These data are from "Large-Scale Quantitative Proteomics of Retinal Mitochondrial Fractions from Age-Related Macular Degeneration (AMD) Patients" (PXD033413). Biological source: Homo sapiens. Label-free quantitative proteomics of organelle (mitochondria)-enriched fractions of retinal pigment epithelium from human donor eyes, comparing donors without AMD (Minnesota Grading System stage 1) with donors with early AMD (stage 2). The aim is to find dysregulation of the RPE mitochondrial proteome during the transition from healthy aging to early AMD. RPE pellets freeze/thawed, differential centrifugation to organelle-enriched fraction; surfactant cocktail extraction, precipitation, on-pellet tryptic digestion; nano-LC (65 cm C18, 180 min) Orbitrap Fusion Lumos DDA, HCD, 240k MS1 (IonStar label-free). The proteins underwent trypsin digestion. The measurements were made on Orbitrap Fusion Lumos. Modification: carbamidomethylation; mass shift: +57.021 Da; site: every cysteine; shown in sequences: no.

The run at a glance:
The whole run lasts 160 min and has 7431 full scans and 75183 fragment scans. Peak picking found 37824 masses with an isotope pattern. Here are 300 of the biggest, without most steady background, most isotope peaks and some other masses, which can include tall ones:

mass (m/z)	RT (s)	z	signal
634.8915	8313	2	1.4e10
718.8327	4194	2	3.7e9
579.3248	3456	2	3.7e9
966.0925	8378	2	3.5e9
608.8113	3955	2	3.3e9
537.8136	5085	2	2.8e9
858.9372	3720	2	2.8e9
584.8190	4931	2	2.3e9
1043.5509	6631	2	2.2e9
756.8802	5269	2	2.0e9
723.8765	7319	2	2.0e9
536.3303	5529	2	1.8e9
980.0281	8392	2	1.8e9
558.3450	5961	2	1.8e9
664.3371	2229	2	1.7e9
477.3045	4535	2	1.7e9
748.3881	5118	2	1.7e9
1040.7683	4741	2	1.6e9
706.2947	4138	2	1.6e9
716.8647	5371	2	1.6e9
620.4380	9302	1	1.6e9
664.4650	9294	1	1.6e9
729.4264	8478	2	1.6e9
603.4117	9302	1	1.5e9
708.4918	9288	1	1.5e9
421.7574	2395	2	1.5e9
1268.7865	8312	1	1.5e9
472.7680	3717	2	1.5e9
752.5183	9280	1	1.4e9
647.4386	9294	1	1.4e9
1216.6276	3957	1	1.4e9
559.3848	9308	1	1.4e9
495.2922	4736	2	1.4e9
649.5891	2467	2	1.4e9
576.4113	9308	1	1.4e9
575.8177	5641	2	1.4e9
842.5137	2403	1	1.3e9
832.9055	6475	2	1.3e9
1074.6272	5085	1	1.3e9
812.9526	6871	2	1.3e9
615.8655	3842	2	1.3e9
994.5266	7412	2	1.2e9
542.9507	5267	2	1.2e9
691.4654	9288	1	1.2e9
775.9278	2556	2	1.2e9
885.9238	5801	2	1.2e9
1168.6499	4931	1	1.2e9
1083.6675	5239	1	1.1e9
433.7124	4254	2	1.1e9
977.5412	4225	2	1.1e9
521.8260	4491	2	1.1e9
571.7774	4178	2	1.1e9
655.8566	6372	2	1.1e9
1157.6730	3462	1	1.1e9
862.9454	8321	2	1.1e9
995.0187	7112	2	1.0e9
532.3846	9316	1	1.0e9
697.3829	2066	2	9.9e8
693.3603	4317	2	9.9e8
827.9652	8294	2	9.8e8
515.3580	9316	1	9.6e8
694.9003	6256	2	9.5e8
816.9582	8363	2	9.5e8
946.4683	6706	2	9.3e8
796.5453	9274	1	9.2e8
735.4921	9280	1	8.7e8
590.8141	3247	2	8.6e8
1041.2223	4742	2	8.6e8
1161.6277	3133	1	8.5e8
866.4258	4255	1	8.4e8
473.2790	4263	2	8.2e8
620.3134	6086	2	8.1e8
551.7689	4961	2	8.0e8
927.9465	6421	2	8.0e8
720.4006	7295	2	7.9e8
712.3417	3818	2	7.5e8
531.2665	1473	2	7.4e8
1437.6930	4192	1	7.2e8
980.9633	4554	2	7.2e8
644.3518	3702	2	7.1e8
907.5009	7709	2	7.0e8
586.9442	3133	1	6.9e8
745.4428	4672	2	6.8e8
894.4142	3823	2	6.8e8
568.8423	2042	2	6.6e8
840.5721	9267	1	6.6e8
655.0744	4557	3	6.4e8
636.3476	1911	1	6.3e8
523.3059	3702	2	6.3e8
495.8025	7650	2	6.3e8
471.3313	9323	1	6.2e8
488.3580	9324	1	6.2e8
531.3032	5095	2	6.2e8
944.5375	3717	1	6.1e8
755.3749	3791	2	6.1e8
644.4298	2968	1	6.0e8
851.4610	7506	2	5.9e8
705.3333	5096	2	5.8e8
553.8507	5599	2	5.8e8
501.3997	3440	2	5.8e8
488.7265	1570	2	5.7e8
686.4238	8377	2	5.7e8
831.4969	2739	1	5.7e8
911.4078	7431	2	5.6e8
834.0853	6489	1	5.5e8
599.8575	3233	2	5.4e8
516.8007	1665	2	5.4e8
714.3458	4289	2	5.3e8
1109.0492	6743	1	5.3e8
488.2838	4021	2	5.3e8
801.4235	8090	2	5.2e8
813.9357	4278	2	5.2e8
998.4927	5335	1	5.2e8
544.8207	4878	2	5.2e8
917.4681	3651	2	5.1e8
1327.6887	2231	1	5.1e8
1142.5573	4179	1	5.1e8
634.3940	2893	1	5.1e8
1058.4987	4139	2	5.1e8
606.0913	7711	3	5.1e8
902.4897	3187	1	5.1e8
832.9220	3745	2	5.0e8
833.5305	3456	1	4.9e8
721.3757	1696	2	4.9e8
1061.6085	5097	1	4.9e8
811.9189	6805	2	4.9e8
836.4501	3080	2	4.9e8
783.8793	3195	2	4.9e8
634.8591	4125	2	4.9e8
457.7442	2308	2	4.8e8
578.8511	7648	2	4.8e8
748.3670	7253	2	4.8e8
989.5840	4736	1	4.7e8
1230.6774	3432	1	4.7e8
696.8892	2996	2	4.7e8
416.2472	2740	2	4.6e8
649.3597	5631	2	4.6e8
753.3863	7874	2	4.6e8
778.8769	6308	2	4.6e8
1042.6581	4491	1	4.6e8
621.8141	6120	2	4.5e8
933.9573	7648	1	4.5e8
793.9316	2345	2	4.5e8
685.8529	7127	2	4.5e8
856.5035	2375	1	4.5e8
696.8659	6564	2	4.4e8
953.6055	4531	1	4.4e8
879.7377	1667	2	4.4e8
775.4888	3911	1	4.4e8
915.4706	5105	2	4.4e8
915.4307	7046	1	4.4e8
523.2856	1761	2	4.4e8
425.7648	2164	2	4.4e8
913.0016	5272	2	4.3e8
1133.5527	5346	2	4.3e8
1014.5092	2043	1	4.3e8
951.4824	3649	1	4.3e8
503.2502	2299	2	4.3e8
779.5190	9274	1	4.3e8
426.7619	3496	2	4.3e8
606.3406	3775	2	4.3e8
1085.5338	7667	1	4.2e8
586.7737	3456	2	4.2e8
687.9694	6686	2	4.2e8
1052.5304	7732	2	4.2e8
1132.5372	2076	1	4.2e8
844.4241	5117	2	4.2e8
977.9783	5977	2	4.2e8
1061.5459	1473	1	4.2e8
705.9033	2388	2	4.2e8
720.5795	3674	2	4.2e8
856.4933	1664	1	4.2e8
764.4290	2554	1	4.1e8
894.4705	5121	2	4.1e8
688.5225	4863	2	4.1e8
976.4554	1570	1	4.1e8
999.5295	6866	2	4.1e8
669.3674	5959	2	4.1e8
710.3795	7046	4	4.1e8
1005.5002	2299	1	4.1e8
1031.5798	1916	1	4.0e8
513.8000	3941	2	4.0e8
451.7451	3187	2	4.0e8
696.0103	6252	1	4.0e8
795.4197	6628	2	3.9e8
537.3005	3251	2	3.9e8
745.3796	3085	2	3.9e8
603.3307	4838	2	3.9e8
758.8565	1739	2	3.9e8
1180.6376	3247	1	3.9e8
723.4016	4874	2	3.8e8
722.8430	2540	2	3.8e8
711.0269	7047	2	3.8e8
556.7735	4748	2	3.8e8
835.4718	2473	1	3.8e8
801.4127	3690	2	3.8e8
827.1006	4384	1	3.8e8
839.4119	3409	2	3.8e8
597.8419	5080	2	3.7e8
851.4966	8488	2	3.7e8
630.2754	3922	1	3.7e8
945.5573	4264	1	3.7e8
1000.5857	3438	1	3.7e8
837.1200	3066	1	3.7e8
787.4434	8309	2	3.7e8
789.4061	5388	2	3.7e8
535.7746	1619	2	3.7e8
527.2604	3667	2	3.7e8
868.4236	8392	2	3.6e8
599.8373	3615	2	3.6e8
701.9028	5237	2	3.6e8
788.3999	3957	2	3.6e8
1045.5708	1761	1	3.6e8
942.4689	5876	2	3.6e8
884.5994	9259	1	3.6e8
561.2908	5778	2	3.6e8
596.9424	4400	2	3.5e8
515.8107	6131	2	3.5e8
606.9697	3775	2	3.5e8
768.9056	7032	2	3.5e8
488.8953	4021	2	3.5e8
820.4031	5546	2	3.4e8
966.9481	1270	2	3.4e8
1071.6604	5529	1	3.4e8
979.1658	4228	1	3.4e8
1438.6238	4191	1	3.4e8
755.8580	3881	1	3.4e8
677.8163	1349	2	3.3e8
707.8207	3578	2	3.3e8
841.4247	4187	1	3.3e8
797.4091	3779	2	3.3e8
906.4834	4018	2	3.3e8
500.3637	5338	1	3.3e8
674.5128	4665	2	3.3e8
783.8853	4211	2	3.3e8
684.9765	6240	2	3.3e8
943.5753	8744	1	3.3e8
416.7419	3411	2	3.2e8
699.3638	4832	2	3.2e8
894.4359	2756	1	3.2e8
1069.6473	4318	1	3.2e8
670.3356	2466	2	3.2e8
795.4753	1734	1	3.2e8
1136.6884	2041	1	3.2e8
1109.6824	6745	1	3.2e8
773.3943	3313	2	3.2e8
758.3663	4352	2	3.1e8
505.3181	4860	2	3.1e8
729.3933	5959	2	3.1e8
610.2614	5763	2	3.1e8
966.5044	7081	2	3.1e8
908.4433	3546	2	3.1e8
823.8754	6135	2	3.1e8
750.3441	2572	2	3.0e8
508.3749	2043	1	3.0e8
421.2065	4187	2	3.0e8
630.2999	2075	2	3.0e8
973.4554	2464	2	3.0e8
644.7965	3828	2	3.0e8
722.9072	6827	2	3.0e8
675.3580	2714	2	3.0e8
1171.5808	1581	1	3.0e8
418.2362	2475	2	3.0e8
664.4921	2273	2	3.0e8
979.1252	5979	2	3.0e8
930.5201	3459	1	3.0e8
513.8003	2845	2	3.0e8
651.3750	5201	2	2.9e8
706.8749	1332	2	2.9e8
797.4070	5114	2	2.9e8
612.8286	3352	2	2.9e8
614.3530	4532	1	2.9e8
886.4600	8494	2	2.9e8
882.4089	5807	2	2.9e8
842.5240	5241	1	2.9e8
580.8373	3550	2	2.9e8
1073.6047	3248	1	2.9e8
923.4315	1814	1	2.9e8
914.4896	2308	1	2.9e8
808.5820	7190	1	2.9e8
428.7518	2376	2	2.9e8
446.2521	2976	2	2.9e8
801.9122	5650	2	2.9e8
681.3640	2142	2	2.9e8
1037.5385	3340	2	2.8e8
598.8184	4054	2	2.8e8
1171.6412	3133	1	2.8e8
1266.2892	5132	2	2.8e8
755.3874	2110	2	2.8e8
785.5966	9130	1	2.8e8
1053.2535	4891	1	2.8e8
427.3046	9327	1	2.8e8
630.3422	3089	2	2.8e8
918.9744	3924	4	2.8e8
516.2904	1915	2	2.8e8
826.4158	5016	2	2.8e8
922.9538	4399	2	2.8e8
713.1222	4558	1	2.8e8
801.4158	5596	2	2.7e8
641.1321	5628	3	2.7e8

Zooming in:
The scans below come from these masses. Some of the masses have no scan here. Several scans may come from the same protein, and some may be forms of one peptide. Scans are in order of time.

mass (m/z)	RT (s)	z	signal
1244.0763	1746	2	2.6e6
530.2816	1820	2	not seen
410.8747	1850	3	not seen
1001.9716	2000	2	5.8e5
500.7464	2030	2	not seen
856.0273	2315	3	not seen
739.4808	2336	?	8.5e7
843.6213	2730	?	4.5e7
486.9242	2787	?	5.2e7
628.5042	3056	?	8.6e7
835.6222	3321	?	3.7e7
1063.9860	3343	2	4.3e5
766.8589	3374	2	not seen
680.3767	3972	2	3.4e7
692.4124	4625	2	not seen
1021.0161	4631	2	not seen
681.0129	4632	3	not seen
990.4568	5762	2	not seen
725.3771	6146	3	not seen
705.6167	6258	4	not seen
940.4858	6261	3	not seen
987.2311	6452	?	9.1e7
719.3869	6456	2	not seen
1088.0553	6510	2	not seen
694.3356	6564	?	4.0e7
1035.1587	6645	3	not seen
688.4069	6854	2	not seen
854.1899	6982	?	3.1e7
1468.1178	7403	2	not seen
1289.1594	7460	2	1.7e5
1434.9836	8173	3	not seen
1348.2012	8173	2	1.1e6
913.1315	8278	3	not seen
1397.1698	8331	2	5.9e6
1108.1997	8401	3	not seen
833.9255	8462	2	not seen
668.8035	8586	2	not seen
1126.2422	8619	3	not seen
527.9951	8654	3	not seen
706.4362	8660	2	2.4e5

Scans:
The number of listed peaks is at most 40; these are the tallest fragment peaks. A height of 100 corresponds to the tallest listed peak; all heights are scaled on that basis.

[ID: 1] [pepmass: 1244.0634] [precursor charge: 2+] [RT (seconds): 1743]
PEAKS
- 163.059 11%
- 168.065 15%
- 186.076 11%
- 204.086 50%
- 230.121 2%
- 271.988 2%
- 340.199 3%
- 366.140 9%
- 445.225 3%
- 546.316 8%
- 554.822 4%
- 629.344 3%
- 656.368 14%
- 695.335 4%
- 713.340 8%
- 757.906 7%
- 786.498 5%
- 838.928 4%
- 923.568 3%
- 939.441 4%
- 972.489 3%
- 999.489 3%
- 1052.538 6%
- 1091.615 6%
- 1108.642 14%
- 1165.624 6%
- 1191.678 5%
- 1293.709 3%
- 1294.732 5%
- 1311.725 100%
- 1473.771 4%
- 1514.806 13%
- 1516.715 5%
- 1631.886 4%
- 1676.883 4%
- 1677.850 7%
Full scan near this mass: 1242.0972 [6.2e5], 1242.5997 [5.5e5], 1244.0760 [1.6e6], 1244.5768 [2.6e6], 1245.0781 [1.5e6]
Fragment ions:
168.065,ox HexNAc-2H2O
186.076,ox HexNAc-H2O
204.086,ox HexNAc
366.140,ox HexHexNAc
554.822,Y0++
656.368,Y1++
757.906,Y2++
786.498,y8+
838.928,Y3++
923.568,y9+
1108.642,Y0+
1311.725,Y1+
1514.806,Y2+
1676.883,Y3+
Assignment: AN(+1378.48)HSGAVVLLK (prob. 90%)

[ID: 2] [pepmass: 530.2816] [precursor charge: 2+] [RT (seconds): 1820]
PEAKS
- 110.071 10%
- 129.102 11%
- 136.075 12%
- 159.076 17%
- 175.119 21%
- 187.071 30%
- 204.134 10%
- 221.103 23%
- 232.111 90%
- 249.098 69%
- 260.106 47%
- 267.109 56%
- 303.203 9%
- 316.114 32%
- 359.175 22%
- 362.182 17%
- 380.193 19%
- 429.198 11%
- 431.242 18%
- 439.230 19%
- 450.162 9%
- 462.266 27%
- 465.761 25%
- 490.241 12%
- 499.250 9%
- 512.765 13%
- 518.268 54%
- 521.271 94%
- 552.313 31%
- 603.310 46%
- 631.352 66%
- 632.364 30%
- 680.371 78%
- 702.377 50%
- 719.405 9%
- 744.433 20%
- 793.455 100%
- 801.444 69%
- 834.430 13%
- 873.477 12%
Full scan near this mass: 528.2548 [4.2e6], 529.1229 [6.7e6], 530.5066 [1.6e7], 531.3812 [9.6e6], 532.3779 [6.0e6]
Fragment ions:
110.071,imm. H
136.075,imm. Y
175.119,y1+
249.098,b2-H2O+
267.109,b2+
362.182,b3-H2O+
380.193,b3+
439.230,y3+
465.761,y7++
490.241,b4-H2O+
521.271,parent-H2O++
552.313,y4+
680.371,y5+
793.455,y6+
Assignment: EHLQLYTR (prob. 99%)
Likely also present: CVVVGDGAVGK, 2+, precursor 530.78. Ions: y2+ 204.134, b2+ 260.106, y3+ 303.203, b3+ 359.175, y7+ 603.310, y8+ 702.377, y9+ 801.444

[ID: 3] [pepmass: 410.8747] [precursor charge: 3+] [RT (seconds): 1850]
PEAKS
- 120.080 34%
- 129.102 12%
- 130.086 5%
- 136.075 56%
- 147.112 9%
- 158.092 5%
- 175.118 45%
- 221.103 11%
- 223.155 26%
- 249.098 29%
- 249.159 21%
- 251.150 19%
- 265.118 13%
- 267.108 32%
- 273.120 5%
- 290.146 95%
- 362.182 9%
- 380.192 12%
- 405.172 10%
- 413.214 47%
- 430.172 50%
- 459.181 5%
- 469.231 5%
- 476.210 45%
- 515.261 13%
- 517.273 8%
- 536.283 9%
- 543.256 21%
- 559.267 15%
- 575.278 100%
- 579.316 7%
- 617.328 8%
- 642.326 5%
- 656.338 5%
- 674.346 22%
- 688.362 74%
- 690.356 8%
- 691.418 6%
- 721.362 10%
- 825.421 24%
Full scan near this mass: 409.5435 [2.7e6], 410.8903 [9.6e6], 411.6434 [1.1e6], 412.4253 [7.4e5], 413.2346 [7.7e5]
Fragment ions:
136.075,imm. Y
158.092,y1-NH3+
175.118,y1+
223.155,int. HI-CO
249.098,int. EH-H2O
249.159,a2+
251.150,int. HI
267.108,int. EH
273.120,y2-NH3+
290.146,y2+
362.182,int. EHI-H2O
380.192,int. EHI
405.172,y3+
413.214,y7++
430.172,int. YEH
459.181,y4-NH3+
476.210,y4+
515.261,a4+
543.256,b4+
559.267,y9++
575.278,y5+
656.338,b5+
688.362,y6+
825.421,y7+
Assignment: LYEHIVADDR (prob. 99%)

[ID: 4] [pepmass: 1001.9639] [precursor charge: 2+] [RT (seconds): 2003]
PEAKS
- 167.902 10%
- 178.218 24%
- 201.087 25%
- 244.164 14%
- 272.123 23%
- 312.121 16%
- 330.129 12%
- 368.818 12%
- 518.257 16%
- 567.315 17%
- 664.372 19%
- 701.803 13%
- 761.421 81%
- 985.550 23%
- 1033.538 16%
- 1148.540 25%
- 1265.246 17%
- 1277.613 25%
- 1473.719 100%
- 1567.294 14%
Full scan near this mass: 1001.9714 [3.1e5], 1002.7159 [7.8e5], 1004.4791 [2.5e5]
Fragment ions:
201.087,int. EA
244.164,y2+
272.123,int. AEA
312.121,b3-H2O+
330.129,b3+
567.315,y5+
664.372,y6+
761.421,y7+
1033.538,y10+
1148.540,y11+
1277.613,y12+
1473.719,y14+
Assignment: EEAEAPVEDGSQPPPPEPK (prob. 99%)

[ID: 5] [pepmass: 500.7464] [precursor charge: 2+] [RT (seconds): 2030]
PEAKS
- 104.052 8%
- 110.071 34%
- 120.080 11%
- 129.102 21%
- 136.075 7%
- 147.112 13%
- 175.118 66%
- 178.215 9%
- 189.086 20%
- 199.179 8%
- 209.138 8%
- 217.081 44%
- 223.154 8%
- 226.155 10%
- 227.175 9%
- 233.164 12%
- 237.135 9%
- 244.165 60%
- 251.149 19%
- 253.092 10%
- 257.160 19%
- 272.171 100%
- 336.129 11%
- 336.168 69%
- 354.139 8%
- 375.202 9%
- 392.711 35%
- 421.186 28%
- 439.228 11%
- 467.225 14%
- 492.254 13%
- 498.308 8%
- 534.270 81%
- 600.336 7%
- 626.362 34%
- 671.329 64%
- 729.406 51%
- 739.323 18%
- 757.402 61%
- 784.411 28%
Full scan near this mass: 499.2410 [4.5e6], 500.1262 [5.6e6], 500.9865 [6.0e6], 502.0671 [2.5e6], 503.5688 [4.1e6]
Fragment ions:
104.052,imm. M
110.071,imm. H
175.118,y1+
189.086,a2+
217.081,b2+
223.154,int. LH-CO
251.149,int. LH
336.168,y5++
392.711,y6++
421.186,y3+
439.228,a4+
467.225,b4+
534.270,y4+
671.329,y5+
784.411,y6+
Assignment: SELHLMDR (prob. 99%)

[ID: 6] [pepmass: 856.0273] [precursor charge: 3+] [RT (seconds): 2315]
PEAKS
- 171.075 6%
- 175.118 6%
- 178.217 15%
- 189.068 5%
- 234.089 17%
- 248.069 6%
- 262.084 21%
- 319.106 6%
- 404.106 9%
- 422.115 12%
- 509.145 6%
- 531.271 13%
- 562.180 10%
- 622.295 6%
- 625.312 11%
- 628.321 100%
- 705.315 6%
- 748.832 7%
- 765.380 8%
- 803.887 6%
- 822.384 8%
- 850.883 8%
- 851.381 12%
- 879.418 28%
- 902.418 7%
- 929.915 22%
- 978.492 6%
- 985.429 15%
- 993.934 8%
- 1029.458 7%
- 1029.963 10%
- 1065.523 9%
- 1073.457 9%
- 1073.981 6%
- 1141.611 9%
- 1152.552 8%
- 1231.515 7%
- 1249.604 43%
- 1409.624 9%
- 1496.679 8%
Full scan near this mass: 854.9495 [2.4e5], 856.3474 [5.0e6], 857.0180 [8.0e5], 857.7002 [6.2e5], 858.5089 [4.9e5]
Fragment ions:
175.118,y1+
234.089,a2+
248.069,int. CS
262.084,b2+
319.106,int. CSA
404.106,b3-H2O+
422.115,b3+
509.145,b4+
531.271,y4+
562.180,b5-H2O+
625.312,y12++
628.321,y5+
705.315,y13++
748.832,y14++
765.380,y6+
822.384,y15++
850.883,y16++
851.381,y16++ isotope
879.418,y8+
929.915,y18++
978.492,y9+
985.429,y19-NH3++
993.934,y19++
1029.458,y20++
1029.963,y20++ isotope
1065.523,y10+
1152.552,y11+
1249.604,y12+
1409.624,y13+
1496.679,y14+
Assignment: CTCSAQGTGFSCPSSVGGHPPQMR (prob. 99%)

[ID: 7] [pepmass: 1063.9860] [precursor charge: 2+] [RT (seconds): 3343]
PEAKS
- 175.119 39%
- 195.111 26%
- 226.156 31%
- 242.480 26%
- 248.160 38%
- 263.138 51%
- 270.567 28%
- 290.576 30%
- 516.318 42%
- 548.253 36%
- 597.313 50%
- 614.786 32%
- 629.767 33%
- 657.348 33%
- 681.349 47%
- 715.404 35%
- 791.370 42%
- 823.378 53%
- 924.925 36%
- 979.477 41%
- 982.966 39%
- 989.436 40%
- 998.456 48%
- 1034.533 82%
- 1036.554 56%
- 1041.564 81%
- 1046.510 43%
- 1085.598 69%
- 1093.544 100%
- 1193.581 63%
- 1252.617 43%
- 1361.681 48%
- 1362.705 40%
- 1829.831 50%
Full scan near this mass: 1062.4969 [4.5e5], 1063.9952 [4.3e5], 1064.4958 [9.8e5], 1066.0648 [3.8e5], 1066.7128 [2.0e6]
Fragment ions: -
Assignment: not identified

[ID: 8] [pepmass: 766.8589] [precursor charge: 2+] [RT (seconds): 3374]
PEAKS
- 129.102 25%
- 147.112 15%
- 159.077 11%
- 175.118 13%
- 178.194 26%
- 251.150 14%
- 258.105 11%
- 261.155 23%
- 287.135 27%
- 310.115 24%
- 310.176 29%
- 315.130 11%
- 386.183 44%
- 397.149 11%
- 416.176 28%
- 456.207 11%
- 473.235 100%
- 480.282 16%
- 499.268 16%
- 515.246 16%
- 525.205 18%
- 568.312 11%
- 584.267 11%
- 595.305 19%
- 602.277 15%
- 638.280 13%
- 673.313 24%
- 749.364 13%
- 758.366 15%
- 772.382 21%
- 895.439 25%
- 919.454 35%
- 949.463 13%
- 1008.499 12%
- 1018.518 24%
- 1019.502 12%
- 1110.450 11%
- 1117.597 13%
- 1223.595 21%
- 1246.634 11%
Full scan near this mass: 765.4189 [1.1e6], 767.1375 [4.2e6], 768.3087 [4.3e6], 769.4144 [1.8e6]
Fragment ions:
129.102,y1-H2O+
147.112,y1+
310.115,b3+
310.176,y2+
397.149,b4+
480.282,y4+
525.205,b5+
595.305,y5+
638.280,b6+
895.439,y8+
1008.499,y9+
1110.450,b11+
1223.595,y11+
Assignment: DGHSQLGGWN(+0.98)GIYK (prob. 98%)

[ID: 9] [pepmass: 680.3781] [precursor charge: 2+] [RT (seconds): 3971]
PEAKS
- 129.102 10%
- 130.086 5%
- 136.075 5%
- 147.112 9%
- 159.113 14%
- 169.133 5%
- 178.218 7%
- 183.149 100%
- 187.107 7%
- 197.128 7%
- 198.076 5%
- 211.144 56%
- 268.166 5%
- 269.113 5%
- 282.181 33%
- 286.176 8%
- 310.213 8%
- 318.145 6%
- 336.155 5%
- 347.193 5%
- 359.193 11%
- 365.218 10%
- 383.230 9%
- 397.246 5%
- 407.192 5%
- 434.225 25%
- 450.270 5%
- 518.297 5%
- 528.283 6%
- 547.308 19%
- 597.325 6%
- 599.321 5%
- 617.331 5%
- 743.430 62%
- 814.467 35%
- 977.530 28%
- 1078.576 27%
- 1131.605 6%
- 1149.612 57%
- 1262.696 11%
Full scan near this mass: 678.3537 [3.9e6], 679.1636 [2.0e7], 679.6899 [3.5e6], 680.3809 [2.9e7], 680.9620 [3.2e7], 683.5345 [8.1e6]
Fragment ions:
129.102,y1-H2O+
130.086,y1-NH3+
136.075,imm. Y
147.112,y1+
169.133,int. PV-CO
183.149,a2+
197.128,int. PV
211.144,b2+
268.166,int. APV
282.181,b3+
286.176,int. LAT
310.213,int. PVI
318.145,int. ATY-H2O
336.155,int. ATY
347.193,y3+
365.218,b4-H2O+
383.230,b4+
397.246,int. PVIS
407.192,int. ATYA
434.225,y4+
528.283,b5-H2O+
547.308,y5+
597.325,int. PVISAE
599.321,b6-H2O+
617.331,b6+
743.430,y7+
814.467,y8+
977.530,y9+
1078.576,y10+
1131.605,y11-H2O+
1149.612,y11+
1262.696,y12+
Assignment: PLATYAPVISAEK (prob. 99%)

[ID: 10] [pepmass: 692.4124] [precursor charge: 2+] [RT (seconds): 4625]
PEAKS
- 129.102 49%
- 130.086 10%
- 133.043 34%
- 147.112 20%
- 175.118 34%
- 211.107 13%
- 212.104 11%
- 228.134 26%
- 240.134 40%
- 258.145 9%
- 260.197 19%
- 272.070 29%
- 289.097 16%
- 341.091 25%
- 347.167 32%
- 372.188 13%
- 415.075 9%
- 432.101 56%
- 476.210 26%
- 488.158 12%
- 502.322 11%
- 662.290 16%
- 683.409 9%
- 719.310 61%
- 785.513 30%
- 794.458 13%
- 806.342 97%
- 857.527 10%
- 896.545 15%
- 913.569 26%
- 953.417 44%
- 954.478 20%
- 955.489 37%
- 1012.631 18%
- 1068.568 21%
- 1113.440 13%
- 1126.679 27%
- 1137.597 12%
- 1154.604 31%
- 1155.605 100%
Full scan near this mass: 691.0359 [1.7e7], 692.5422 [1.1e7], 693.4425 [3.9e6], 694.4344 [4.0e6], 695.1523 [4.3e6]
Fragment ions:
129.102,y1-H2O+
130.086,y1-NH3+
147.112,y1+
240.134,b2-H2O+
258.145,b2+
260.197,y2+
372.188,b3+
502.322,y4+
683.409,parent-H2O++
785.513,y7+
896.545,y8-NH3+
913.569,y8+
1012.631,y9+
1126.679,y10+
Assignment: EKNVQGIIEILK (prob. 99%)

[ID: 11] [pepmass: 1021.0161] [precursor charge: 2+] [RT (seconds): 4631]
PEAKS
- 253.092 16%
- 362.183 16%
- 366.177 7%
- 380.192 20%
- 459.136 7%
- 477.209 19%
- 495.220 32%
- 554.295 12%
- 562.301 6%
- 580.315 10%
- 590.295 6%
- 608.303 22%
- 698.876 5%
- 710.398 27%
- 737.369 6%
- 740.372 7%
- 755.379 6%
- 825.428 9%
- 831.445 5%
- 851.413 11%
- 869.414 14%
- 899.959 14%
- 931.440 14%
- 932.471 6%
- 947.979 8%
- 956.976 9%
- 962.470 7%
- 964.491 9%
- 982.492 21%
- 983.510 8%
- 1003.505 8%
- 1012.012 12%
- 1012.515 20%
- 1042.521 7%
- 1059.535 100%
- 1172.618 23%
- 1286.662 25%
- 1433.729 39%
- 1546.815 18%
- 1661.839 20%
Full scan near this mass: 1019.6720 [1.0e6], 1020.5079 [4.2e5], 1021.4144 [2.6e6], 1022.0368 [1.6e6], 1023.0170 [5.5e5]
Fragment ions:
253.092,int. HD
362.183,b3-H2O+
366.177,int. LHD
380.192,b3+
477.209,b4-H2O+
495.220,b4+
554.295,y4+
590.295,b5-H2O+
608.303,b5+
710.398,y5+
825.428,y6+
869.414,b7+
899.959,y14++
964.491,b8-H2O+
982.492,b8+
1012.012,parent-H2O++
1012.515,parent-H2O++ isotope
1059.535,y8+
1172.618,y9+
1286.662,y10+
1433.729,y11+
1546.815,y12+
1661.839,y13+
Assignment: ELHDLFNLPHDRPYFK (prob. 99%)

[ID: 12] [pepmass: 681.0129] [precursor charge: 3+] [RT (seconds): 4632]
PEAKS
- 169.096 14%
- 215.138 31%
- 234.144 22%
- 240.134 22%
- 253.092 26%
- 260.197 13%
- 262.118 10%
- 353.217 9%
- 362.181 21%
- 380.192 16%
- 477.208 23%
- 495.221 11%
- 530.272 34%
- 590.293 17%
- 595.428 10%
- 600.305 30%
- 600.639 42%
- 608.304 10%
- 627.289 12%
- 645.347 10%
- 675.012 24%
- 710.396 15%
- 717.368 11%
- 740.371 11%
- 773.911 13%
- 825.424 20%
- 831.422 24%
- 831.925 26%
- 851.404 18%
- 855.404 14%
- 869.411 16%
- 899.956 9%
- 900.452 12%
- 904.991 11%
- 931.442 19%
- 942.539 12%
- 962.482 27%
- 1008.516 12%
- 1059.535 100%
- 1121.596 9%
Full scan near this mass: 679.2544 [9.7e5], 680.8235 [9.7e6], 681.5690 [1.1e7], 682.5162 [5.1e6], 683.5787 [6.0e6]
Same neutral mass as scan 11, at another charge and at about the same time. Recurring here: scan 11's b3+, b4+, b5+, b7+, y5+, y6+, y8+ and y14++.
Fragment ions:
215.138,a2+
253.092,int. HD
262.118,int. FN
362.181,b3-H2O+
380.192,b3+
477.208,b4-H2O+
495.221,b4+
530.272,y8++
590.293,b5-H2O+
600.305,y14+++
600.639,y14+++ isotope
608.304,b5+
675.012,parent-H2O+++
710.396,y5+
717.368,y11++
773.911,y12++
825.424,y6+
831.422,y13++
831.925,y13++ isotope
851.404,b7-H2O+
869.411,b7+
899.956,y14++
900.452,y14++ isotope
962.482,y7+
1059.535,y8+
Assignment: ELHDLFNLPHDRPYFK (prob. 99%)

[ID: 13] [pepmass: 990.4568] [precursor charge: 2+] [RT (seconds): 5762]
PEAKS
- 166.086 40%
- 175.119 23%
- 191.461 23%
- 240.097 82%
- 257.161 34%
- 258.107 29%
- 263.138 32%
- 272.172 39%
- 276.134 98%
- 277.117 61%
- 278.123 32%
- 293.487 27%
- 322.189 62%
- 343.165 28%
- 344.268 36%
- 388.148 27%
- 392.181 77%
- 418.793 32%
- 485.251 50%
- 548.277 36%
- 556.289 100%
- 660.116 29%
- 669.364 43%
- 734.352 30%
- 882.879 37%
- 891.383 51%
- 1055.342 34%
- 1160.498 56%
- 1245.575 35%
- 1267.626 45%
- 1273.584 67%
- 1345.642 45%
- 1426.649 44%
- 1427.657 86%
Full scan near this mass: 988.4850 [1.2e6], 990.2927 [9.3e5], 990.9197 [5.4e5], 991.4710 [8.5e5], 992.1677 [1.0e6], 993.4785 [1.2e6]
Fragment ions:
166.086,y1+
276.134,y2-H2O+
277.117,y2-NH3+
322.189,b3+
485.251,b4+
556.289,b5+
1160.498,b10+
1273.584,b11+
Assignment: AIHYALNCCGLAGGVEQF (prob. 90%)

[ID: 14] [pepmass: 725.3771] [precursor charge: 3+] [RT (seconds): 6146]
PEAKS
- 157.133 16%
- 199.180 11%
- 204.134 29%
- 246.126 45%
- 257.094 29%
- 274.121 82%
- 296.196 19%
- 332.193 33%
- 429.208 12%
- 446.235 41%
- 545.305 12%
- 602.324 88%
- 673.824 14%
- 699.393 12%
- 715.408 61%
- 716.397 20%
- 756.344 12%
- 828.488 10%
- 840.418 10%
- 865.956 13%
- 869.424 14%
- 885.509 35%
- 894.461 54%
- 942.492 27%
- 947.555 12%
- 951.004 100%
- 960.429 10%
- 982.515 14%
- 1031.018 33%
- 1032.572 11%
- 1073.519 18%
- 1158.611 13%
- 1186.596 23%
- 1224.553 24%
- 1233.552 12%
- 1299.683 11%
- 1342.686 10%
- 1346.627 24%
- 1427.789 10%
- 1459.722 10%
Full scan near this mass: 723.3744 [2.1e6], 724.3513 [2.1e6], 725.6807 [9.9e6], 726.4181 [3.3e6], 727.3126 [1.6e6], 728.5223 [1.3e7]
Fragment ions:
204.134,y2+
246.126,a2+
274.121,b2+
332.193,y4+
429.208,y5-NH3+
446.235,y5+
545.305,y6+
602.324,y7+
673.824,b12++
699.393,b6+
715.408,y8+
828.488,y9+
865.956,y17++
885.509,y10+
894.461,y18++
942.492,y19-NH3++
951.004,y19++
982.515,b9+
1031.018,y20++
1032.572,y11+
1346.627,b12+
1459.722,b13+
Assignment: LCLGVRPGECFGLLGVNGAGK (prob. 99%)

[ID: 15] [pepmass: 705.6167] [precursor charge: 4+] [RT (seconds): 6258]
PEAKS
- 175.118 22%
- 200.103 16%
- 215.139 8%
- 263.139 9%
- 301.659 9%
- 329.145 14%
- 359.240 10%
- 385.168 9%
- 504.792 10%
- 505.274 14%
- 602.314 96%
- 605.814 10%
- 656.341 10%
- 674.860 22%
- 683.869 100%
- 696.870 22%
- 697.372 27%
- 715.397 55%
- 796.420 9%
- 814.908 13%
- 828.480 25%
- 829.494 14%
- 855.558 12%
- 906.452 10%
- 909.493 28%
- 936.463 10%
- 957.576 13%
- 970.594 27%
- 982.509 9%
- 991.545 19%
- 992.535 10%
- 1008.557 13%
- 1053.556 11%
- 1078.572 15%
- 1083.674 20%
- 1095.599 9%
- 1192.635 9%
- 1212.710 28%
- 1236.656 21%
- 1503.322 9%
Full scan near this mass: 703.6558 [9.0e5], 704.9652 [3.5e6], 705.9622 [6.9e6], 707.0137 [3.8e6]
Fragment ions:
301.659,y6++
504.792,b9++
602.314,y6+
605.814,b11++
656.341,b12++
715.397,y7+
796.420,b7+
814.908,b15++
828.480,y8+
906.452,y17++
909.493,b8+
991.545,y9+
1008.557,b9+
1078.572,y10+
1095.599,b10+
1192.635,b11-H2O+
Assignment: KHVASCLLVSDTSTELSYILPSEAAK (prob. 90%)

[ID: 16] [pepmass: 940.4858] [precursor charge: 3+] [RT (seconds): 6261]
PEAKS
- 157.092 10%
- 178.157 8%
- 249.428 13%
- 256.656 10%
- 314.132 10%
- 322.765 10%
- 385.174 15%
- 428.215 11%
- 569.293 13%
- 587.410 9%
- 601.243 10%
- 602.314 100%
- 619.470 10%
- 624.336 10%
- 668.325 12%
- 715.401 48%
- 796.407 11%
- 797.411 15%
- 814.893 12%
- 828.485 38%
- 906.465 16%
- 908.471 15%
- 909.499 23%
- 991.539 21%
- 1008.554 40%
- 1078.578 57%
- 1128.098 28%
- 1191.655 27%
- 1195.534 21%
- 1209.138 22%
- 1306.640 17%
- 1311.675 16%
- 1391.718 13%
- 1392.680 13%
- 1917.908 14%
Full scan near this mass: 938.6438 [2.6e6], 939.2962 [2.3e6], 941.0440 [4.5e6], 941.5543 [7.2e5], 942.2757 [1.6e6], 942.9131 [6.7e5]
Same neutral mass as scan 15, in a different charge state and at about the same time. Shared peaks include scan 15's b9+, b15++, y6+, y7+, y8+, y9+, y10+ and y17++.
Fragment ions:
314.132,int. PSE
385.174,int. PSEA
602.314,y6+
715.401,y7+
796.407,b7+
814.893,b15++
828.485,y8+
906.465,y17++
909.499,b8+
991.539,y9+
1008.554,b9+
1078.578,y10+
1191.655,y11+
1311.675,b12+
Assignment: KHVASCLLVSDTSTELSYILPSEAAK (prob. 90%)

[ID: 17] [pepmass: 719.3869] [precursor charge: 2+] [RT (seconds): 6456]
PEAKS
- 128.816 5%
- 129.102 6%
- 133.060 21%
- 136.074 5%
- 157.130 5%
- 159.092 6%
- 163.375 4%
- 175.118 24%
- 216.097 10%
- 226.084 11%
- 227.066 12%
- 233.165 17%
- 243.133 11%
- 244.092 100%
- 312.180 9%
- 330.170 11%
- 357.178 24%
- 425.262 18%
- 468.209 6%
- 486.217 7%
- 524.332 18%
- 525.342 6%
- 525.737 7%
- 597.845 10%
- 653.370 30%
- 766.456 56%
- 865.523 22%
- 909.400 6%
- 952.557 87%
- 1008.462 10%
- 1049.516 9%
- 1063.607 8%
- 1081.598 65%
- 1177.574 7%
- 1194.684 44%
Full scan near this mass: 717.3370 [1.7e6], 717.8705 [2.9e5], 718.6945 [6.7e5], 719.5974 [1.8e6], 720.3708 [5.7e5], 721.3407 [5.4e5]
Fragment ions:
175.118,y1+
216.097,a2+
226.084,b2-H2O+
227.066,b2-NH3+
243.133,int. LE
244.092,b2+
312.180,y2+
357.178,b3+
425.262,y3+
468.209,b4-H2O+
486.217,b4+
524.332,y4+
597.845,y10++
653.370,y5+
766.456,y6+
865.523,y7+
952.557,y8+
1081.598,y9+
1194.684,y10+
Assignment: DQLESVLEVLHR (prob. 99%)

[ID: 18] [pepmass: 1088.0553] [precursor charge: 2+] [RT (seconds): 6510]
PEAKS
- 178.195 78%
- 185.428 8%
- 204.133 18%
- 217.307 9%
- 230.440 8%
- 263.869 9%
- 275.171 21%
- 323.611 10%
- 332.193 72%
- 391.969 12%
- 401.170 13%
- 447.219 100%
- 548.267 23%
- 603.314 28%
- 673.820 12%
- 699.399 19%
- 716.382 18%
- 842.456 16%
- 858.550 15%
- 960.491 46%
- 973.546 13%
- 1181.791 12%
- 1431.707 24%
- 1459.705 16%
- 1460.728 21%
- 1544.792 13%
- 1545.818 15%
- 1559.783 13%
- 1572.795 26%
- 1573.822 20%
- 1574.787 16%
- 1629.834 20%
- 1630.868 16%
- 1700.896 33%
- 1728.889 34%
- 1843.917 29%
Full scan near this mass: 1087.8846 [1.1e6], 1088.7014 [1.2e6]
Relative to scan 14, the neutral mass is about 0.99 Da heavier. The peaks in common include that scan's b6+, b12++, b13+, y2+ and y4+. Moved by the same mass: that scan's y5+ to 447.219, y7+ to 603.314, y8+ to 716.382.
Fragment ions:
204.133,y2+
275.171,y3+
332.193,y4+
447.219,y5+
603.314,y7+
673.820,b12++
699.399,b6+
716.382,y8+
1459.705,b13+
1572.795,b14+
1629.834,b15+
1700.896,a16+
1728.889,b16+
1843.917,b17+
Assignment: LCLGVRPGECFGLLGVN(+0.98)GAGK (prob. 90%)

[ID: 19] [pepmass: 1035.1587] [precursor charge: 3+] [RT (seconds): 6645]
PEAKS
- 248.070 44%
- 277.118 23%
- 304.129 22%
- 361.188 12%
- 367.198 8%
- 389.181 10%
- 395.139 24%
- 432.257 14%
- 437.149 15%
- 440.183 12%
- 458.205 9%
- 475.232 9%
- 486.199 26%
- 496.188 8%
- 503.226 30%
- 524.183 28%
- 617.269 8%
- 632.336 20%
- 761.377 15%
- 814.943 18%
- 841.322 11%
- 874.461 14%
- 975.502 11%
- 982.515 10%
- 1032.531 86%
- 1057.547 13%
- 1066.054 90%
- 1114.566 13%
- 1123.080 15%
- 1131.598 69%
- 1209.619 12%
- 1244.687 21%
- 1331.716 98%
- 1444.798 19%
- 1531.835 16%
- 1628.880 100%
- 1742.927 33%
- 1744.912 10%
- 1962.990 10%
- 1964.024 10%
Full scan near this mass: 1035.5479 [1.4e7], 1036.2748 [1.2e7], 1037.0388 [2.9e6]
Fragment ions:
248.070,b2+
277.118,int. FE
389.181,int. PAGY
395.139,b3+
432.257,y3+
437.149,int. CFE
440.183,int. FEY
496.188,a4+
503.226,int. PAGYN
524.183,b4+
632.336,y5+
761.377,y6+
814.943,y15++
841.322,b7-H2O+
874.461,y7+
975.502,y8+
1032.531,y9+
1057.547,y20-NH3++
1066.054,y20++
1114.566,y10-NH3+
1123.080,y21++
1131.598,y10+
1244.687,y11+
1331.716,y12+
1444.798,y13+
1531.835,y14+
1628.880,y15+
1742.927,y16+
Assignment: SCFEYTANPAGYNPSISIVGTLEAEKER (prob. 99%)

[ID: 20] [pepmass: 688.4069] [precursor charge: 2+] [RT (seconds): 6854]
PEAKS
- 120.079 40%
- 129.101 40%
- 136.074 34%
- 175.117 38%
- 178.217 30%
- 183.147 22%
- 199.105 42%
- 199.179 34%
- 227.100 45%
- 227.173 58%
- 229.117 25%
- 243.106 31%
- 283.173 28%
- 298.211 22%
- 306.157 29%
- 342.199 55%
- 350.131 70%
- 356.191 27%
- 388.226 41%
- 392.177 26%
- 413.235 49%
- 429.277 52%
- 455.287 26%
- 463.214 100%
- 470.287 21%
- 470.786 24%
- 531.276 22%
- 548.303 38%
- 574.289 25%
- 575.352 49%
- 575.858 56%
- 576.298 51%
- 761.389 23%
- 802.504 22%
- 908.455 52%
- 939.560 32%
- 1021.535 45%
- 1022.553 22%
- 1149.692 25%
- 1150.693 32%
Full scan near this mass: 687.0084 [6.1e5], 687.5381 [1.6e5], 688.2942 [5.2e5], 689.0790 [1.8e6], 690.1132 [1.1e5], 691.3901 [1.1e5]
Fragment ions:
120.079,imm. F
129.101,y1-H2O+
199.105,a2+
227.100,b2+
283.173,int. PGK
429.277,y4+
470.287,y8++
470.786,y8++ isotope
574.289,b5+
575.352,y10++
575.858,y10++ isotope
802.504,y7+
939.560,y8+
1149.692,y10+
1150.693,y10+ isotope
Assignment: PEPLHFLLPGKK (prob. 80%); or other (prob. 20%)

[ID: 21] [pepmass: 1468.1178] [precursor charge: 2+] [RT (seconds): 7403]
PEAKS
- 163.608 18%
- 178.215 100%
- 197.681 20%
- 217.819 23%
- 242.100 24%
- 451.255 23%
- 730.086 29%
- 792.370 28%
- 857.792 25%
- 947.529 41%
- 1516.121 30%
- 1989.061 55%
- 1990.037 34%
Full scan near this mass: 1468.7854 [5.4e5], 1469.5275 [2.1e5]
Fragment ions:
792.370,y6+
Assignment: VPDITECKEEDIMCMYEAEMQWK (prob. 60%); or other (prob. 40%)

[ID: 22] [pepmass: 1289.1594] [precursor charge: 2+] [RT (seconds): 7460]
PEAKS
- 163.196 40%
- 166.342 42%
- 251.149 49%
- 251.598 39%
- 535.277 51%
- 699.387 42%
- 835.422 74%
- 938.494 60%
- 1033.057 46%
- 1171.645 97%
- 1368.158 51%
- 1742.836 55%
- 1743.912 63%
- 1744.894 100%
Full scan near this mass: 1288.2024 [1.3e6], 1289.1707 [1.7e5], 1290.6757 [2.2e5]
Fragment ions:
251.149,b2+
535.277,y5+
835.422,b7+
1171.645,y11+
Assignment: HLLLNEDPLNSCPPLMVVATTSR (prob. 60%); or other (prob. 40%)

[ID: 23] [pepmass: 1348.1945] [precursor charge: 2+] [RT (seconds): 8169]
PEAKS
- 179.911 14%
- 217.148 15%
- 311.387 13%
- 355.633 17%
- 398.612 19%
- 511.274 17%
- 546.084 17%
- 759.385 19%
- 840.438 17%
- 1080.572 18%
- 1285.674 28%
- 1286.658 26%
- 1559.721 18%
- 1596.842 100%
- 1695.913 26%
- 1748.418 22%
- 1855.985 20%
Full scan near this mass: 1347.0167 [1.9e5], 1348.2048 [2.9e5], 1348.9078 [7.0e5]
Fragment ions:
759.385,y7+
840.438,b8+
1596.842,y15+
1695.913,y16+
Assignment: VVQEGDVLCVPTIGQVEILEGSPEK (prob. 60%); or other (prob. 40%)

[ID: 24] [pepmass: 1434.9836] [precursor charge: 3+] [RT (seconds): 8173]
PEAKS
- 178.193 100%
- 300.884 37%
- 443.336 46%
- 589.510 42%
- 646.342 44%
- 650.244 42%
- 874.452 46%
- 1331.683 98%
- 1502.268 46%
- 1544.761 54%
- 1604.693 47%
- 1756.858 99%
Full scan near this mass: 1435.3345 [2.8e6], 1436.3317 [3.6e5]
Fragment ions:
646.342,y6+
650.244,b7+
874.452,y8+
1331.683,y12+
1544.761,y14+
1756.858,y16+
Assignment: GDEGAGYTDVYGDYRPLFDNPQDPDNVSLQEVEAEALSR picked at isotope +1 (prob. 60%); or other (prob. 40%)

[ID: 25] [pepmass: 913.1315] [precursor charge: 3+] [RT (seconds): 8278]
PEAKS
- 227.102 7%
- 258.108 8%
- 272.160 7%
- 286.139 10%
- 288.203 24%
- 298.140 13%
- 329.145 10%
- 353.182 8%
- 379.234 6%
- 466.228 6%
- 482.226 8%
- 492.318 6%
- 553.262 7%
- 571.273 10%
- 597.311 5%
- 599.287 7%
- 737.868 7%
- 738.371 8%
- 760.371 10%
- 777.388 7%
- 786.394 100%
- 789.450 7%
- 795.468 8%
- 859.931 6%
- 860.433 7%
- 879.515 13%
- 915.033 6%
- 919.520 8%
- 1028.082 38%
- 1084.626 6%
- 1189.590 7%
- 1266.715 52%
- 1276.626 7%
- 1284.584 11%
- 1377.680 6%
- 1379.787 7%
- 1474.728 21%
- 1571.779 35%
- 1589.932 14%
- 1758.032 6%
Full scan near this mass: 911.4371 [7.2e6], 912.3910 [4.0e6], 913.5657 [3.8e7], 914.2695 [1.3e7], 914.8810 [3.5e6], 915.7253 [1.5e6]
Fragment ions:
272.160,int. LTG
286.139,b3-H2O+
288.203,y2+
597.311,y5+
737.868,y14++
738.371,y14++ isotope
760.371,y6+
777.388,y15-H2O++
786.394,y15++
859.931,y16++
860.433,y16++ isotope
1189.590,y11+
1276.626,y12+
1377.680,y13+
1474.728,y14+
1571.779,y15+
Assignment: TTTMSILTGLFPPTSGSATIYGHDIR (prob. 90%)
Likely also present: ELQEALPEAPAPLLPHITATSLLGTR, 3+, precursor 913.51. Ions: b5+ 571.273, y9+ 919.520, y12+ 1266.715, y15+ 1589.932, y17+ 1758.032

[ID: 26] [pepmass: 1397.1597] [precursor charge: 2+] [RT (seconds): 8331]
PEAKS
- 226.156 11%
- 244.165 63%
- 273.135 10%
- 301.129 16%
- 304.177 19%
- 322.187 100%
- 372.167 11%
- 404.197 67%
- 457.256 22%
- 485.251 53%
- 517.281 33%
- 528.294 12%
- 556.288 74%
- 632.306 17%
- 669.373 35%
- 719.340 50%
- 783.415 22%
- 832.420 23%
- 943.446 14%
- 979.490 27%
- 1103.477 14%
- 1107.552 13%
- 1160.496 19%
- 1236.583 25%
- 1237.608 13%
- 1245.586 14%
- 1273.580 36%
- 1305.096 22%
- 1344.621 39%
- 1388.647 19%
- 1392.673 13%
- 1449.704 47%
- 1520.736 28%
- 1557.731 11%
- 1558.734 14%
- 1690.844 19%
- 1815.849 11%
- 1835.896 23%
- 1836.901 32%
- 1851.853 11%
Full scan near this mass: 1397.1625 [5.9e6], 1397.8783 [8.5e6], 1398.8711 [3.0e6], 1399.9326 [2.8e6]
Against scan 13, this peptide measures about 813.41 Da heavier. Shared peaks include scan 13's b3+, b4+, b5+, b10+ and b11+. Moved by the same mass: that scan's y1+ to 979.490 (y8+ here).
Fragment ions:
226.156,y2-H2O+
244.165,y2+
273.135,int. HY-CO
301.129,int. HY
304.177,b3-H2O+
322.187,b3+
372.167,int. HYA
404.197,y3+
457.256,a4+
485.251,b4+
517.281,y4+
528.294,a5+
556.288,b5+
632.306,y5+
669.373,b6+
719.340,y6+
783.415,b7+
832.420,y7+
943.446,b8+
979.490,y8+
1103.477,b9+
1107.552,y9+
1160.496,b10+
1236.583,y10+
1245.586,a11+
1273.580,b11+
1305.096,y23++
1344.621,b12+
1388.647,parent-NH3++
1392.673,y12+
1449.704,y13+
1520.736,y14+
1557.731,b15+
1558.734,b15+ isotope
1690.844,y16+
Assignment: AIHYALNCCGLAGGVEQFISDICPK (prob. 99%)

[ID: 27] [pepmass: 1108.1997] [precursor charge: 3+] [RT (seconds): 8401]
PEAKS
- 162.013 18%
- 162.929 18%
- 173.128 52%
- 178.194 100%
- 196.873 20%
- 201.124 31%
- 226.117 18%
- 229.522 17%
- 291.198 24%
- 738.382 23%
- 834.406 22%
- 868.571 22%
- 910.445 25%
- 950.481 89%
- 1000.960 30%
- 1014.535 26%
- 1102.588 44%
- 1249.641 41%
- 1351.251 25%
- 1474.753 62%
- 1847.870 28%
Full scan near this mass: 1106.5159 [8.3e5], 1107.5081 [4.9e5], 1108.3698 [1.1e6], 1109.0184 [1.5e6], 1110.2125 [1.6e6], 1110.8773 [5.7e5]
Fragment ions: -
Assignment: unidentified

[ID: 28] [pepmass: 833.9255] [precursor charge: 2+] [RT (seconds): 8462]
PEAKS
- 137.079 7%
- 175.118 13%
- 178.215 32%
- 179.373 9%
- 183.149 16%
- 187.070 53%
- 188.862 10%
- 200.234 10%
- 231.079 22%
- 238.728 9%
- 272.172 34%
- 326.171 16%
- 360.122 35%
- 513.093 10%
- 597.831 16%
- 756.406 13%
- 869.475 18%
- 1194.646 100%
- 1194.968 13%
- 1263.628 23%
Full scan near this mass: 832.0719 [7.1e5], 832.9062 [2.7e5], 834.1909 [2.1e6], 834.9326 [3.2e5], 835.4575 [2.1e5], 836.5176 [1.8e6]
Fragment ions:
175.118,y1+
187.070,int. GE
231.079,b2+
272.172,y2+
326.171,int. PLD
360.122,b3+
597.831,y10++
756.406,y6+
869.475,y7+
1194.646,y10+
Assignment: (+42.01)-MGELPLDINIQEPR (prob. 99%)

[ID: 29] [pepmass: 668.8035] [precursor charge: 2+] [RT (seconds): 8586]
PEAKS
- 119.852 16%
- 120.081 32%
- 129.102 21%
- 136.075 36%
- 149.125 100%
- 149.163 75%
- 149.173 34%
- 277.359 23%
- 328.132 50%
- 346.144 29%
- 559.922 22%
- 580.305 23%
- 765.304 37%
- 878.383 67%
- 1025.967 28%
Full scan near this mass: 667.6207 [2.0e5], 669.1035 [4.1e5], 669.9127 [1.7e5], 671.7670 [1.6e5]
Fragment ions:
328.132,b3-H2O+
346.144,b3+
765.304,y5+
878.383,y6+
Assignment: (+42.01)-AMTLLEDWCR (prob. 90%)

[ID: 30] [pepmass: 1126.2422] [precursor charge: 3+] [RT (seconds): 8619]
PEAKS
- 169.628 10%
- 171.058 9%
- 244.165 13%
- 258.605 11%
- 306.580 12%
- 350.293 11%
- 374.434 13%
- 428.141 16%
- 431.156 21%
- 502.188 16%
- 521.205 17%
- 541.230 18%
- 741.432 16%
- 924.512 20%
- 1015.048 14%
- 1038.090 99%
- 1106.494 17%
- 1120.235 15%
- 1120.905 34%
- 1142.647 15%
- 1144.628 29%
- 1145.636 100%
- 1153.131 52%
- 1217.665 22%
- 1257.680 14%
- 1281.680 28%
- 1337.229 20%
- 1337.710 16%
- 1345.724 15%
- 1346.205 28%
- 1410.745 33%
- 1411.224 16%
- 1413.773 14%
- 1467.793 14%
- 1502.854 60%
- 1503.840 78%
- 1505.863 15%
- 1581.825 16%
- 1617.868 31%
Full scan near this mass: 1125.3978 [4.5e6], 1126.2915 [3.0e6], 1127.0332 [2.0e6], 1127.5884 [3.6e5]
Fragment ions:
428.141,b4-NH3+
541.230,b5-NH3+
741.432,y13++
1038.090,y19++
1120.235,parent-H2O+++
1144.628,y21-NH3++
1153.131,y21++
1217.665,y22++
1281.680,y23++
1337.229,y24-NH3++
1345.724,y24++
Assignment: QSDNLEQQETEPPSALQSPLGCLLSLLRPR (prob. 60%); or other (prob. 40%)

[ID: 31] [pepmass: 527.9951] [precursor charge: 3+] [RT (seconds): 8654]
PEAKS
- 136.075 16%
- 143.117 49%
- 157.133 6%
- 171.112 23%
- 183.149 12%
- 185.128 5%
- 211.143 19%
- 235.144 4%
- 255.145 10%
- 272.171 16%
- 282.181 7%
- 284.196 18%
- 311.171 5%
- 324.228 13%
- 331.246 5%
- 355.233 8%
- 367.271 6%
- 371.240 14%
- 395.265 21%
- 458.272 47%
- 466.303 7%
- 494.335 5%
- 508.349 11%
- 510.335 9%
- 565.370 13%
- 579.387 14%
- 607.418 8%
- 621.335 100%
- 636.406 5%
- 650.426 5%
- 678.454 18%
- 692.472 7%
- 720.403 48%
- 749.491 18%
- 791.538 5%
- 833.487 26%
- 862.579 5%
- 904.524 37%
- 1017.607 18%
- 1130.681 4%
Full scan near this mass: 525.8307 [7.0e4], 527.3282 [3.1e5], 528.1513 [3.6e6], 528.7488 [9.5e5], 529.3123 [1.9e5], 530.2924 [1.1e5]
Fragment ions:
136.075,imm. Y
143.117,a2+
157.133,int. LA-CO
171.112,b2+
183.149,int. PL-CO
185.128,int. LA
211.143,int. PL
255.145,y2-NH3+
272.171,y2+
282.181,int. LAP
284.196,b3+
311.171,y5++
324.228,int. PLI
355.233,b4+
371.240,y3+
395.265,int. LAPL
458.272,y4+
508.349,int. PLIAL
565.370,b6+
607.418,int. PLIALV
621.335,y5+
678.454,b7+
720.403,y6+
749.491,b8+
833.487,y7+
862.579,b9+
904.524,y8+
1017.607,y9+
Assignment: AVLAPLIALVYSVPR (prob. 99%)

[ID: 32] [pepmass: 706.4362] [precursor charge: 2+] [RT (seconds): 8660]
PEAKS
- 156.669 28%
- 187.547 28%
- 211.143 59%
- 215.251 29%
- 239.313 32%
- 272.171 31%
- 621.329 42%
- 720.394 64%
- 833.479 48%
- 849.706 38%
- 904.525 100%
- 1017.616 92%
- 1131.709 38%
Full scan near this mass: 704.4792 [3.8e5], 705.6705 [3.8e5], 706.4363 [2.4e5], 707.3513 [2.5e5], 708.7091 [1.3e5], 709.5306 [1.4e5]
Compared with scan 31, the neutral mass is about 170.11 Da lighter. Recurring here: scan 31's y2+, y5+, y6+, y7+, y8+ and y9+.
Fragment ions:
211.143,int. PL
272.171,y2+
621.329,y5+
720.394,y6+
833.479,y7+
904.525,y8+
1017.616,y9+
Assignment: LAPLIALVYSVPR (prob. 99%)

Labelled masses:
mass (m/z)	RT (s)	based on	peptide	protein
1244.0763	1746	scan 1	AN(+1378.48)HSGAVVLLK	ITGA6
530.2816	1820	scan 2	EHLQLYTR	ABCA2
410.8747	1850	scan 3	LYEHIVADDR	LSS
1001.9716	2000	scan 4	EEAEAPVEDGSQPPPPEPK	HYOU1
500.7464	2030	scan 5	SELHLMDR	LRPPRC
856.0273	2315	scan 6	CTCSAQGTGFSCPSSVGGHPPQMR	ABCA2
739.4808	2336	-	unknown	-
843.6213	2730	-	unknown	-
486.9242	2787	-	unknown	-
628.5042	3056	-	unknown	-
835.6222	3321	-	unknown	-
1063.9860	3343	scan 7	unknown	-
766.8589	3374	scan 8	DGHSQLGGWN(+0.98)GIYK	ARSD
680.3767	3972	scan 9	PLATYAPVISAEK	TUBA1B (or a close relative)
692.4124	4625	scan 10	EKNVQGIIEILK	LRPPRC
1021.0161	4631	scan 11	ELHDLFNLPHDRPYFK	UFSP2
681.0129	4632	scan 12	ELHDLFNLPHDRPYFK	UFSP2
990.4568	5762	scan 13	AIHYALNCCGLAGGVEQF	CD9
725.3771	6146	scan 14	LCLGVRPGECFGLLGVNGAGK	ABCA2
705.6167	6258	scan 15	KHVASCLLVSDTSTELSYILPSEAAK	ABCA2
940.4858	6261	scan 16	KHVASCLLVSDTSTELSYILPSEAAK	ABCA2
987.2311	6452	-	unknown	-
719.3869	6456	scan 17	DQLESVLEVLHR	PLEKHA7
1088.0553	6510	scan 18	LCLGVRPGECFGLLGVN(+0.98)GAGK	ABCA2
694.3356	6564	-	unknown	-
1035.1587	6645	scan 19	SCFEYTANPAGYNPSISIVGTLEAEKER	ITGA6
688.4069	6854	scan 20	PEPLHFLLPGKK (uncertain)	UFSP2, if the peptide is right
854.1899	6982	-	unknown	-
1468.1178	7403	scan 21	VPDITECKEEDIMCMYEAEMQWK (uncertain)	NDUFB10, if the peptide is right
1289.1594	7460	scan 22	HLLLNEDPLNSCPPLMVVATTSR (uncertain)	PEX6, if the peptide is right
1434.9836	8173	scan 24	GDEGAGYTDVYGDYRPLFDNPQDPDNVSLQEVEAEALSR picked at isotope +1 (uncertain)	ABCA2, if the peptide is right
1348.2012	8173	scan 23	VVQEGDVLCVPTIGQVEILEGSPEK (uncertain)	PEX6, if the peptide is right
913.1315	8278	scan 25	TTTMSILTGLFPPTSGSATIYGHDIR	ABCA2
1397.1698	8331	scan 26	AIHYALNCCGLAGGVEQFISDICPK	CD9
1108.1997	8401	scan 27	unknown	-
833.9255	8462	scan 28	(+42.01)-MGELPLDINIQEPR	SFXN3
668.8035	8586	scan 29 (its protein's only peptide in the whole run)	(+42.01)-AMTLLEDWCR	PNMA1 (rests on one peptide)
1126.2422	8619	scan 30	QSDNLEQQETEPPSALQSPLGCLLSLLRPR (uncertain)	ABCA2, if the peptide is right
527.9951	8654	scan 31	AVLAPLIALVYSVPR	TMX2
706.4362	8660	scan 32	LAPLIALVYSVPR	TMX2

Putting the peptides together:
- Scans 1 and 19: 2 peptides of Integrin alpha-6 (ITGA6, P23229). These scans cover residues 322-332 and 540-567 of its 1130 residues.
- Scans 2, 6, 14, 15, 16, 18 and 25: 5 peptides of ATP-binding cassette sub-family A member 2 (ABCA2, Q9BZC7). These scans cover residues 1031-1056, 1259-1284, 1640-1663, 2073-2093 and 2146-2153 of its 2435 residues. Scans 24 and 30 may belong here too.
- Scans 5 and 10: 2 peptides of Leucine-rich PPR motif-containing protein, mitochondrial (LRPPRC, P42704). These scans cover residues 296-303 and 452-463 of its 1394 residues.
- Scans 13 and 26: 2 peptides of CD9 antigen (CD9, P21926). These scans cover residues 145-169 of its 228 residues.
- Scans 31 and 32: 2 peptides of Thioredoxin-related transmembrane protein 2 (TMX2, Q9Y320). These scans cover residues 2-16 of its 296 residues.